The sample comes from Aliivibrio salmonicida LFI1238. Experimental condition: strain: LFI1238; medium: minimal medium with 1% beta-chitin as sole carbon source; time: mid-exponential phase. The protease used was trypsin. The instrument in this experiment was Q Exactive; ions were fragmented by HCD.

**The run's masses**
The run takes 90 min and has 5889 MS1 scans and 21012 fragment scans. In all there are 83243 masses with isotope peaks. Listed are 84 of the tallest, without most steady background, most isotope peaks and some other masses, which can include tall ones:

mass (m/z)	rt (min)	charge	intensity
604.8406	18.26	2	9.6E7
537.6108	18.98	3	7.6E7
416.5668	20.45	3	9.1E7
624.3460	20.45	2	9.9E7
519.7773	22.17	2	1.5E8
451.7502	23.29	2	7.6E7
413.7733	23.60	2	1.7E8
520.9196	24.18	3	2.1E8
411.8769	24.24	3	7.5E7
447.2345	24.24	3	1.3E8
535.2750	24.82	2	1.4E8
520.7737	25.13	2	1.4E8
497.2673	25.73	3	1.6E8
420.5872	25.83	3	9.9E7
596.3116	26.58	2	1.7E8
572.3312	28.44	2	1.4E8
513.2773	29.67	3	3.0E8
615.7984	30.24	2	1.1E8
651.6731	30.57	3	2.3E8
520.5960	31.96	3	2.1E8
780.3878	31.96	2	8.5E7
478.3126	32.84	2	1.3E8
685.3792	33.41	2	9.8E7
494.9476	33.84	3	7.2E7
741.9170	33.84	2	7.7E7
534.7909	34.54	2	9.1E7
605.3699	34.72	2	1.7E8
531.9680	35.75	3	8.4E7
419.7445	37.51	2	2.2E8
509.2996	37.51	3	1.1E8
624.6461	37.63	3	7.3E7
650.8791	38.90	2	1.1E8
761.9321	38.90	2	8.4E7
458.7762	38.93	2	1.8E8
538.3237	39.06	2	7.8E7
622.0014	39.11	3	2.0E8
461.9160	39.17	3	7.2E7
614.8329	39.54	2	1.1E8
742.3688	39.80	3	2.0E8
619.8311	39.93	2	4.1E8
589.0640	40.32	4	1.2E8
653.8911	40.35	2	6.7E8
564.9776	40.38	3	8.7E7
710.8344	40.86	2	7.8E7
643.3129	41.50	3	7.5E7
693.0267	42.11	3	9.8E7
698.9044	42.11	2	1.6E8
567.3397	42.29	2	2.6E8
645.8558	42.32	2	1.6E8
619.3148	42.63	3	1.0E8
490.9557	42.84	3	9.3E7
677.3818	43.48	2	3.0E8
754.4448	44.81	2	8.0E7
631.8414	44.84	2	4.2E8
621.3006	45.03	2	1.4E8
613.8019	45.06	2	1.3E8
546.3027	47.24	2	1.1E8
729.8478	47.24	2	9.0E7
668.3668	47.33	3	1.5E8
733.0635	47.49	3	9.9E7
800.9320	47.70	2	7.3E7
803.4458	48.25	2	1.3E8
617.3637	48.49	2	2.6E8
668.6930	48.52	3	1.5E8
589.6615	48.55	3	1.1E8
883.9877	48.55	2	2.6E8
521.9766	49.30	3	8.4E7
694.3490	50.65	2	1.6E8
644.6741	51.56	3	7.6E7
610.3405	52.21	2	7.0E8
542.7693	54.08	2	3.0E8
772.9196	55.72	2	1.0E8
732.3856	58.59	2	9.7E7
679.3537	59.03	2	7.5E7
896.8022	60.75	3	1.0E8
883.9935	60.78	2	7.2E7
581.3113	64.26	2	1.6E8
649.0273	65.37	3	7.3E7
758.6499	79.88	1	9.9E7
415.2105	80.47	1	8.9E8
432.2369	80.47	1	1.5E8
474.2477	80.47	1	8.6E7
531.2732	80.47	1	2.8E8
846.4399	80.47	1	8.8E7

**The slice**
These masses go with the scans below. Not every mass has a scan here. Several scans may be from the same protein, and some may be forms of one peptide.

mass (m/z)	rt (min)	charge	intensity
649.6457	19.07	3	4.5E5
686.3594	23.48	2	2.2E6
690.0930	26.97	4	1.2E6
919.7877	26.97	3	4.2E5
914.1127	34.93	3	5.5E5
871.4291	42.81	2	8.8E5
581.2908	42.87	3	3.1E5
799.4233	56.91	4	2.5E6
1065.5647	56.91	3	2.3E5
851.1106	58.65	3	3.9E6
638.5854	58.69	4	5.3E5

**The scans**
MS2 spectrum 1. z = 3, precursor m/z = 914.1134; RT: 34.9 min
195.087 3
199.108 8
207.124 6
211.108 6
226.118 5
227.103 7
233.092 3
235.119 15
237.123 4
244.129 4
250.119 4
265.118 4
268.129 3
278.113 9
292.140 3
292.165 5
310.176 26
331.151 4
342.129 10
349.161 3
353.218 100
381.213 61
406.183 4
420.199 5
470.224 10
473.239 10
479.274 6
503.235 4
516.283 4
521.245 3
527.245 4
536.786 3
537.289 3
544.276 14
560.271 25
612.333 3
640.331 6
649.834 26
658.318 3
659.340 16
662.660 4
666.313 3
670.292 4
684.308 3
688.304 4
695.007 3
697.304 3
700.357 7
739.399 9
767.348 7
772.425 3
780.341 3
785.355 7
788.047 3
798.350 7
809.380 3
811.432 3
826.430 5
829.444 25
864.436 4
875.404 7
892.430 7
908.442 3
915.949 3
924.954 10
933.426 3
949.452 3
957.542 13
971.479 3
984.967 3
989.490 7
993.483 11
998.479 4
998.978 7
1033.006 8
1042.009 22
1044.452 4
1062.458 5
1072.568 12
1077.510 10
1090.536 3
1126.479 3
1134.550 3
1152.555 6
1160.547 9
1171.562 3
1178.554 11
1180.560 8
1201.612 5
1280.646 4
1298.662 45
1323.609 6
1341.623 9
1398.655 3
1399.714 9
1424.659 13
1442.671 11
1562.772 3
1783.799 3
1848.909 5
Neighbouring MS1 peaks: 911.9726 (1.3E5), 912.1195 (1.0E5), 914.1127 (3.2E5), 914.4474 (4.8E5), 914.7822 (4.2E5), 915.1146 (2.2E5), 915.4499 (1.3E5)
Likeliest peptide: [-17.0265]-QVGIYNPHGQTYTPEDKGIVSYYK (very strong)
Fragment matches: y2 at 310.176, y3 at 473.239, y3^2 at 237.123, y4 at 560.271, y5 at 659.340, y6 at 772.425, y7 at 829.444, y8 at 957.542, y8^2 at 479.274, y9 at 1072.568, y9^2 at 536.786, y10 at 1201.612, y11 at 1298.662, y11^2 at 649.834, y12 at 1399.714, y12^2 at 700.357, y13 at 1562.772, y16 at 1848.909, y16^2 at 924.954, y17^2 at 993.483, y18^2 at 1042.009, y20^2 at 1180.560, b2 at 211.108, b3 at 268.129, b4 at 381.213, b5 at 544.276, b6 at 658.318, b8 at 892.430, b9 at 949.452, b10 at 1077.510, b11 at 1178.554, b12 at 1341.623, b13 at 1442.671, b16 at 1783.799, b21^2 at 1134.550, y2-H2O at 292.165, y7-H2O at 811.432, y11-H2O at 1280.646, y16-H2O^2 at 915.949, y20-H2O^2 at 1171.562, b3-H2O at 250.119, b5-NH3 at 527.245, b8-NH3 at 875.404, b11-H2O at 1160.547, b12-H2O at 1323.609, b13-H2O at 1424.659, a4 at 353.218, a5 at 516.283, a8 at 864.436, parent-NH3^3 at 908.442, internal HG at 195.087, internal TP at 199.108, internal PH-CO at 207.124, internal PE at 227.103, internal PH at 235.119, internal DK at 244.129, internal TY at 265.118, internal YN at 278.113, internal PHG at 292.140, internal PED at 342.129, internal NPH at 349.161, internal NPHG at 406.183, internal PHGQ at 420.199, internal PEDK at 470.224, internal PHGQT at 521.245, internal PEDKGI at 640.331, internal PHGQTY at 684.308, y9^2 iso1 at 537.289

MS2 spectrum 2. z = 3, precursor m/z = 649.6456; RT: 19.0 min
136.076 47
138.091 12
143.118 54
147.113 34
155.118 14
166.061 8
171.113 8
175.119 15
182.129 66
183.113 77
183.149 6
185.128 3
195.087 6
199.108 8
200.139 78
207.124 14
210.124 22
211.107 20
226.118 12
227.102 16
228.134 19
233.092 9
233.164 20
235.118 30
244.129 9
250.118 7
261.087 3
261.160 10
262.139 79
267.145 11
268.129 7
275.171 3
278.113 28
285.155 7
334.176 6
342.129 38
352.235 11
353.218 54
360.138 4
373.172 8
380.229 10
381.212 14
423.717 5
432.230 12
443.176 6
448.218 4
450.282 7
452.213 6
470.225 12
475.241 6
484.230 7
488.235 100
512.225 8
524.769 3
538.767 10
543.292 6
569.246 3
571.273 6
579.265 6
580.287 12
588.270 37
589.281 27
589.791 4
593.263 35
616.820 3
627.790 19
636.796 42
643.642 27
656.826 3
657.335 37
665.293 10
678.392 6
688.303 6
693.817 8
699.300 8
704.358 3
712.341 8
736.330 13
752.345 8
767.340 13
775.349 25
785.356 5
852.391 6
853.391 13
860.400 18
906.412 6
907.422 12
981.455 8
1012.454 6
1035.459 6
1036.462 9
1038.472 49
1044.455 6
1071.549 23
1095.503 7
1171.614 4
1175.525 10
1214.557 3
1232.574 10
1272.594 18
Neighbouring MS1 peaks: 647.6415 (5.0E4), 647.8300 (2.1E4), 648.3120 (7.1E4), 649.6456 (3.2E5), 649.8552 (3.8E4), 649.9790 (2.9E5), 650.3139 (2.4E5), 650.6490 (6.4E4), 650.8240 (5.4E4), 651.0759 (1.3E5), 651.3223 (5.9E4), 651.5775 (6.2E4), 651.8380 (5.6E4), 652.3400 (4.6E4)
Likeliest peptide: QVGIYNPHGQTYTPEDK (very strong)
Fragment matches: y1 at 147.113, y2 at 262.139, y4 at 488.235, y5 at 589.281, y6 at 752.345, y7 at 853.391, y8 at 981.455, y9 at 1038.472, y10 at 1175.525, y10^2 at 588.270, y11 at 1272.594, y11^2 at 636.796, y12^2 at 693.817, y13^2 at 775.349, y15^2 at 860.400, b2 at 228.134, b3 at 285.155, y2-H2O at 244.129, y3-H2O at 373.172, y4-H2O at 470.225, y5-H2O at 571.273, y10-H2O^2 at 579.265, y11-H2O^2 at 627.790, b2-H2O at 210.124, b2-NH3 at 211.107, b3-H2O at 267.145, b3-NH3 at 268.129, b4-H2O at 380.229, b4-NH3 at 381.212, b5-H2O at 543.292, b6-H2O at 657.335, b10-H2O^2 at 538.767, a2 at 200.139, parent-H2O^3 at 643.642, internal GI-CO at 143.118, internal GI at 171.113, internal HG at 195.087, internal TP at 199.108, internal PH-CO at 207.124, internal PE at 227.102, internal PH at 235.118, internal YN-CO at 250.118, internal YN at 278.113, internal GIY at 334.176, internal PED at 342.129, internal TPED at 443.176, internal GIYN at 448.218, internal YNPH at 512.225, Imm-Y at 136.076

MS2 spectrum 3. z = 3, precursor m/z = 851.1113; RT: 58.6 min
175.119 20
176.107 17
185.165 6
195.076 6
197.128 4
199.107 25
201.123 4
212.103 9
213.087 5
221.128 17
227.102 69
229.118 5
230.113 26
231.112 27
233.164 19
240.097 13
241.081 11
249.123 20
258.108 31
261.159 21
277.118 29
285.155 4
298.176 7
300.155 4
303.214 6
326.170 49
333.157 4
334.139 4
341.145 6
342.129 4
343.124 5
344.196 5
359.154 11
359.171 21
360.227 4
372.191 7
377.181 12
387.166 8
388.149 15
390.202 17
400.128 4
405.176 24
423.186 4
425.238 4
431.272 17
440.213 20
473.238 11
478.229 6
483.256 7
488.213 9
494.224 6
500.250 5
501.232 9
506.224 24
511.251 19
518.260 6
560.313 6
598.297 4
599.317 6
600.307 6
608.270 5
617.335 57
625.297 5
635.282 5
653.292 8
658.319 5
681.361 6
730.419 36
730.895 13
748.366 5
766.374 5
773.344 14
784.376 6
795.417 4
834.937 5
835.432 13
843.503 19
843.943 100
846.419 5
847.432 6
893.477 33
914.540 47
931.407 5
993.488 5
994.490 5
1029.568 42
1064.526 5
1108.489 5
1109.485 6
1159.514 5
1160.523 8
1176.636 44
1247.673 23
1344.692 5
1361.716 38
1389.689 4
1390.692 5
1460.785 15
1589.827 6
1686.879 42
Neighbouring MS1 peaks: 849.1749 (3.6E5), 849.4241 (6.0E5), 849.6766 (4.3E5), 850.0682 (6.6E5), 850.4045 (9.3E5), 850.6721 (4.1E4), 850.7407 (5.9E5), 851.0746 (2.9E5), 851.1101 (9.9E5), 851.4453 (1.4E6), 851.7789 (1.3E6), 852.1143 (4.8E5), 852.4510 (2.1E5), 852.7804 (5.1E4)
Likeliest peptide: FTQEFIVPEVNAFDALLGEQKR (very strong)
Fragment matches: y1 at 175.119, y2 at 303.214, y3 at 431.272, y4 at 560.313, y5 at 617.335, y6 at 730.419, y7 at 843.503, y8 at 914.540, y9 at 1029.568, y10 at 1176.636, y11 at 1247.673, y12 at 1361.716, y12^2 at 681.361, y13 at 1460.785, y13^2 at 730.895, y14 at 1589.827, y14^2 at 795.417, y15 at 1686.879, y15^2 at 843.943, y16^2 at 893.477, b2 at 249.123, b3 at 377.181, b4 at 506.224, b5 at 653.292, b6 at 766.374, y5-NH3 at 600.307, y12-NH3 at 1344.692, y15-H2O^2 at 834.937, y15-NH3^2 at 835.432, b2-H2O at 231.112, b3-H2O at 359.171, b4-H2O at 488.213, b5-H2O at 635.282, b6-H2O at 748.366, b7-H2O at 847.432, a2 at 221.128, a4 at 478.229, a5 at 625.297, internal VP at 197.128, internal PE-CO at 199.107, internal EV-CO at 201.123, internal TQ-H2O at 212.103, internal PE at 227.102, internal EV at 229.118, internal TQ at 230.113, internal FI-CO at 233.164, internal QE-H2O at 240.097, internal QE at 258.108, internal FI at 261.159, internal EF at 277.118, internal VNA at 285.155, internal DAL at 300.155, internal VPE at 326.170, internal NAF at 333.157, internal AFD at 334.139, internal TQE-H2O at 341.145, internal TQE at 359.154, internal FIV at 360.227, internal EFI-H2O at 372.191, internal QEF-H2O at 387.166, internal EFI at 390.202, internal QEF at 405.176, internal VPEV at 425.238, internal PEVN at 440.213, internal PEVNA at 511.251, internal QEFI at 518.260, internal PEVNAF at 658.319
Likely co-fragmented peptide: HLAEFWM[+15.9949]VEPEVAFADLDDVAK (3+), giving b5 at 598.297, b6 at 784.376, y8 at 846.419, b7 at 931.407, y9 at 993.488, y10 at 1064.526, y13 at 1389.689

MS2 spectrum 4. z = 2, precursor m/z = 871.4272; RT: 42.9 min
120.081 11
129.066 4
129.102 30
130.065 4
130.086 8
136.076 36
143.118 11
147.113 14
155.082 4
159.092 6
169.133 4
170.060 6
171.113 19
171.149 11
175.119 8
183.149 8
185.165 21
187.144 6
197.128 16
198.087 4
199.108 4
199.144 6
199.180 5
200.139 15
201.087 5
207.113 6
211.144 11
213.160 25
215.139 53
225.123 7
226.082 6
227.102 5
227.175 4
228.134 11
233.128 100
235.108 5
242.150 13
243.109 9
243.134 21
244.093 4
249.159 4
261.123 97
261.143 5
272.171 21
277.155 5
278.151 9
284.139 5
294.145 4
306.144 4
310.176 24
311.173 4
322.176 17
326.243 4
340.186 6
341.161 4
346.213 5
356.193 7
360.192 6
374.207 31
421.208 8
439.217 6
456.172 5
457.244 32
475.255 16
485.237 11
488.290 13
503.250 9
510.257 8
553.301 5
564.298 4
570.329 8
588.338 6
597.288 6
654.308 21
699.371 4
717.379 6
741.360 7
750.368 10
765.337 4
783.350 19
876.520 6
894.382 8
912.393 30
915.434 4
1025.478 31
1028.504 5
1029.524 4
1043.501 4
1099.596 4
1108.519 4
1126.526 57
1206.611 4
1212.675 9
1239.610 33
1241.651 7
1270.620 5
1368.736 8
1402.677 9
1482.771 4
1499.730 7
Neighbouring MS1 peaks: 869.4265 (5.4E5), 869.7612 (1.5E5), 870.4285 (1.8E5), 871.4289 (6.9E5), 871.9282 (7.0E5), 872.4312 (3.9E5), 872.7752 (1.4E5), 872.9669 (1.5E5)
Likeliest peptide: ELPYLTLEEGSAEYK (very strong)
Fragment matches: y1 at 147.113, y2 at 310.176, y3 at 439.217, y4 at 510.257, y5 at 597.288, y6 at 654.308, y7 at 783.350, y8 at 912.393, y9 at 1025.478, y10 at 1126.526, y11 at 1239.610, y12 at 1402.677, y13 at 1499.730, y13^2 at 750.368, b2 at 243.134, b3 at 340.186, b4 at 503.250, b6 at 717.379, y1-H2O at 129.102, y1-NH3 at 130.086, y3-H2O at 421.208, y7-H2O at 765.337, y8-H2O at 894.382, y10-H2O at 1108.519, y13-H2O^2 at 741.360, b2-H2O at 225.123, b3-H2O at 322.176, b4-H2O at 485.237, b6-H2O at 699.371, a2 at 215.139, a4 at 475.255, internal LPY at 374.207, internal PYLTL at 588.338, Imm-Y at 136.076

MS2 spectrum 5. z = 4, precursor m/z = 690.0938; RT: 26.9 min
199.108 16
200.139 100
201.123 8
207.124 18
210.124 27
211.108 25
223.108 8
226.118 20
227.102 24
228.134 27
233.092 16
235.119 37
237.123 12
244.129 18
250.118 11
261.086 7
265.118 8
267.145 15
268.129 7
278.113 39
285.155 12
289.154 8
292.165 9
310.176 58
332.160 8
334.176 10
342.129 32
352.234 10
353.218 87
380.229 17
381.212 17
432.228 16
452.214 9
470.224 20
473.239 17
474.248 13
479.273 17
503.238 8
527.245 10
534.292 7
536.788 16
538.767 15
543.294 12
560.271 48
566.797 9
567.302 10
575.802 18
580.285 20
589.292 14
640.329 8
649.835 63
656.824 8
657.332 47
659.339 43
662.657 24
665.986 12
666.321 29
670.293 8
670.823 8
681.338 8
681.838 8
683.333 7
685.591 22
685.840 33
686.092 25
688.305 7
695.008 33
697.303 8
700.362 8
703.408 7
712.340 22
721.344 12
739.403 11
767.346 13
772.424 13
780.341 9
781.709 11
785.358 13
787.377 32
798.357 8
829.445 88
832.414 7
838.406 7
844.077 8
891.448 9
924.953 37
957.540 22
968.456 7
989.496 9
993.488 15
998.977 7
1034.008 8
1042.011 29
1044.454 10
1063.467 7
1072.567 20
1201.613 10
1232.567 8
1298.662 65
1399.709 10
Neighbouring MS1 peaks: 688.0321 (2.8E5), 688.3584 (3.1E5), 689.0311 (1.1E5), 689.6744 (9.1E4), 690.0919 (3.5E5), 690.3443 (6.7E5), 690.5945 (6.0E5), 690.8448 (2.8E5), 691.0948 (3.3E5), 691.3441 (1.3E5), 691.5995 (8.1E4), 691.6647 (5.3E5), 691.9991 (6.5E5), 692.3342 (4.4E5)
Against scan 1, this peptide measures about 17.03 Da heavier. The peaks in common include that scan's y9^2, y10, y11, y11^2, y12, y12^2, y16^2 and y18^2. Shifted by that mass: that scan's b2 to 228.134, b3 to 285.155.
Likeliest peptide: QVGIYNPHGQTYTPEDKGIVSYYK (very strong)
Fragment matches: y2 at 310.176, y3 at 473.239, y3^2 at 237.123, y4 at 560.271, y5 at 659.339, y6 at 772.424, y7 at 829.445, y8 at 957.540, y8^2 at 479.273, y9 at 1072.567, y9^2 at 536.788, y10 at 1201.613, y11 at 1298.662, y11^2 at 649.835, y12 at 1399.709, y12^2 at 700.362, y14^2 at 832.414, y16^2 at 924.953, y18^2 at 1042.011, y18^3 at 695.008, y20^3 at 787.377, y22^3 at 844.077, b2 at 228.134, b3 at 285.155, y2-H2O at 292.165, b2-H2O at 210.124, b2-NH3 at 211.108, b3-H2O at 267.145, b3-NH3 at 268.129, b4-H2O at 380.229, b4-NH3 at 381.212, b5-H2O at 543.294, b6-H2O at 657.332, b8-H2O at 891.448, b10-H2O^2 at 538.767, b11-H2O^2 at 589.292, b12-H2O^2 at 670.823, b13-H2O^2 at 721.344, a2 at 200.139, parent-H2O^4 at 685.591, parent-NH3^4 at 685.840, internal TP at 199.108, internal PH-CO at 207.124, internal PE at 227.102, internal PH at 235.119, internal DK at 244.129, internal YN-CO at 250.118, internal TY at 265.118, internal YN at 278.113, internal GIY at 334.176, internal PED at 342.129, internal PEDK at 470.224, internal PEDKG at 527.245, internal PEDKGI at 640.329, parent-NH3^4 iso1 at 686.092

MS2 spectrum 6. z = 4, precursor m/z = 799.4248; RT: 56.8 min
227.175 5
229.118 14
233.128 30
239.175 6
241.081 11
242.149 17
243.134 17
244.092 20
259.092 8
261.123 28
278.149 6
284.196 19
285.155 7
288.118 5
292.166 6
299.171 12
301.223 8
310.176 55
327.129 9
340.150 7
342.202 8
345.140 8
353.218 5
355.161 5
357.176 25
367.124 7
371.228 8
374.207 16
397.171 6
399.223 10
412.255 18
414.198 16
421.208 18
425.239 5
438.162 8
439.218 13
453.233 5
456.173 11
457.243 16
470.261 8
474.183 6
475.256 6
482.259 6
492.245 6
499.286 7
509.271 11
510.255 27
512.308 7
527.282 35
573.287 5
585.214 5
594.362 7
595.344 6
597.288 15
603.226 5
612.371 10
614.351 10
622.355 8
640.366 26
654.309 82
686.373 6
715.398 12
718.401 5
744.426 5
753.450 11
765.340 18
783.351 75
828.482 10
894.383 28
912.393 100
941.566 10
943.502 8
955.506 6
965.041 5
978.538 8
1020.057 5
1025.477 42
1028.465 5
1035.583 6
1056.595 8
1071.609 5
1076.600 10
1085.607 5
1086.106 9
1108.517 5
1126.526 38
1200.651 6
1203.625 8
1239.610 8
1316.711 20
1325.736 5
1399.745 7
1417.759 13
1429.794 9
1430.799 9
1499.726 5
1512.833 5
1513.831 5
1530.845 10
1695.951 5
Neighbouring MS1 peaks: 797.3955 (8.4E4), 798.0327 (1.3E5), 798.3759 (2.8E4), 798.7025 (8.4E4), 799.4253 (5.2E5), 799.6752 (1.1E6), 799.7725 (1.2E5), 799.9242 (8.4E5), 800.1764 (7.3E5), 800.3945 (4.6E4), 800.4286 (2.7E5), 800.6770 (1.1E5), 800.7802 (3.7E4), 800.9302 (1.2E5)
Against scan 4, the neutral mass is about 1452.83 Da heavier. Shared peaks include that scan's y5, y6, y7, y8, y9, y10, y11 and y13. Shifted by that mass: scan 4's b2 to 1695.951 (b15 here).
Likeliest peptide: LGLQDILSDEKIKELPYLTLEEGSAEYK (very strong)
Fragment matches: y2 at 310.176, y3 at 439.218, y4 at 510.255, y5 at 597.288, y6 at 654.309, y7 at 783.351, y8 at 912.393, y9 at 1025.477, y10 at 1126.526, y11 at 1239.610, y13 at 1499.726, b3 at 284.196, b4 at 412.255, b5 at 527.282, b6 at 640.366, b7 at 753.450, b9 at 955.506, b12 at 1325.736, b15 at 1695.951, b17^2 at 978.538, b19^2 at 1085.607, y2-H2O at 292.166, y3-H2O at 421.208, y4-H2O at 492.245, y7-H2O at 765.340, y8-H2O at 894.383, y10-H2O at 1108.517, b5-H2O at 509.271, b6-H2O at 622.355, b19-H2O^2 at 1076.600, a5 at 499.286, a6 at 612.371, internal IL at 227.175, internal DI at 229.118, internal PY-CO at 233.128, internal EE-H2O at 241.081, internal LQ at 242.149, internal EL at 243.134, internal QD at 244.092, internal EE at 259.092, internal PY at 261.123, internal SAE at 288.118, internal GLQ at 299.171, internal DIL at 342.202, internal EGSA at 345.140, internal EKI-H2O at 353.218, internal LQD at 357.176, internal EKI at 371.228, internal LPY at 374.207, internal GLQD at 414.198, internal LQDI at 470.261, internal PYLT at 475.256, b19^2 iso1 at 1086.106

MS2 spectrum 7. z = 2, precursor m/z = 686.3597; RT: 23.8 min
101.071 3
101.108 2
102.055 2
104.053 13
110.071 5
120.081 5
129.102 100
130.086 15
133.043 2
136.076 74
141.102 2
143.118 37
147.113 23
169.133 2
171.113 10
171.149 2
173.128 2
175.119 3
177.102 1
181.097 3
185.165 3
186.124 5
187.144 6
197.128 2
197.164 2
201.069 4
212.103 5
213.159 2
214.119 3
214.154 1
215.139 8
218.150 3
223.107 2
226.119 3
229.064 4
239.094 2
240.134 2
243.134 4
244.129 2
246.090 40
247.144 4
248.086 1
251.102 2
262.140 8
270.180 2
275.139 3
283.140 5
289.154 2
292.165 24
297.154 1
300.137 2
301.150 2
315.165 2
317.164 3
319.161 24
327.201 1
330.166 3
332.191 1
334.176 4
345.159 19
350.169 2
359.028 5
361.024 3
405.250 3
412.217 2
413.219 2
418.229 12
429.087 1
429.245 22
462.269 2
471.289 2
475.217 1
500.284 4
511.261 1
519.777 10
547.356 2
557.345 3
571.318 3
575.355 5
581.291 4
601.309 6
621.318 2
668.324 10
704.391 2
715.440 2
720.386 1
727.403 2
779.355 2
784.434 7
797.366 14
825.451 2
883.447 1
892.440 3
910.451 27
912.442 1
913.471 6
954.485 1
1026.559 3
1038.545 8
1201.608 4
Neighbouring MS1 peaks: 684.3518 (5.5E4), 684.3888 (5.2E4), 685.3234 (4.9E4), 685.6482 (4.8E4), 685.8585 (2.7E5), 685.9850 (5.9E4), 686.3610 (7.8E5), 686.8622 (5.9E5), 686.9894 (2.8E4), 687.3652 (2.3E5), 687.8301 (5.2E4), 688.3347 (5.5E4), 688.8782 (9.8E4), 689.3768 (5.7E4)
Likeliest peptide: GIYKLESYVGDK (very strong)
Fragment matches: y1 at 147.113, y2 at 262.140, y3 at 319.161, y4 at 418.229, y5 at 581.291, y6 at 668.324, y7 at 797.366, y8 at 910.451, y9 at 1038.545, y9^2 at 519.777, y10 at 1201.608, y10^2 at 601.309, b2 at 171.113, b3 at 334.176, b4 at 462.269, b5 at 575.355, b6 at 704.391, b8 at 954.485, y1-H2O at 129.102, y1-NH3 at 130.086, y2-H2O at 244.129, y3-H2O at 301.150, y7-H2O at 779.355, y8-H2O at 892.440, y9-NH3^2 at 511.261, b5-H2O at 557.345, a2 at 143.118, a5 at 547.356, internal LE-CO at 215.139, internal SY-CO at 223.107, internal LE at 243.134, internal SY at 251.102, internal YK at 292.165, internal LES at 330.166, internal SYV at 350.169, internal IYK at 405.250, Imm-K at 101.108, Imm-E at 102.055, Imm-Y at 136.076
Likely co-fragmented peptide: MNVIEGGVAAPNAK (2+), giving y2 at 218.150, b2 at 246.090, y3 at 332.191, b3 at 345.159, y4 at 429.245, y5 at 500.284, y6 at 571.318, y9 at 784.434, y10 at 913.471, y11 at 1026.559

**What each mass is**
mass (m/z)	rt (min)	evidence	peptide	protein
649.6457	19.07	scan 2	QVGIYNPHGQTYTPEDK	aceE
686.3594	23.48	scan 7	GIYKLESYVGDK	aceE
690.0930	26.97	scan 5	QVGIYNPHGQTYTPEDKGIVSYYK	aceE
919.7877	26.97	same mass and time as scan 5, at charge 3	QVGIYNPHGQTYTPEDKGIVSYYK	aceE
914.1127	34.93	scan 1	[-17.0265]-QVGIYNPHGQTYTPEDKGIVSYYK	aceE
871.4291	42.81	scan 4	ELPYLTLEEGSAEYK	aceE
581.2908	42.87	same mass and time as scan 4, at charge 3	ELPYLTLEEGSAEYK	aceE
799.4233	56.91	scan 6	LGLQDILSDEKIKELPYLTLEEGSAEYK	aceE
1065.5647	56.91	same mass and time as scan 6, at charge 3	LGLQDILSDEKIKELPYLTLEEGSAEYK	aceE
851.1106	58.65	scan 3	FTQEFIVPEVNAFDALLGEQKR	aceE
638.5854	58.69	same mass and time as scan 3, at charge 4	FTQEFIVPEVNAFDALLGEQKR	aceE

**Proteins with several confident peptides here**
- Scans 1, 2, 3, 4, 5, 6 and 7: 6 peptides of Pyruvate dehydrogenase E1 component (aceE, B6ELF6). These scans cover residues 423-450, 470-491, 535-558 and 713-724 of its 887 residues.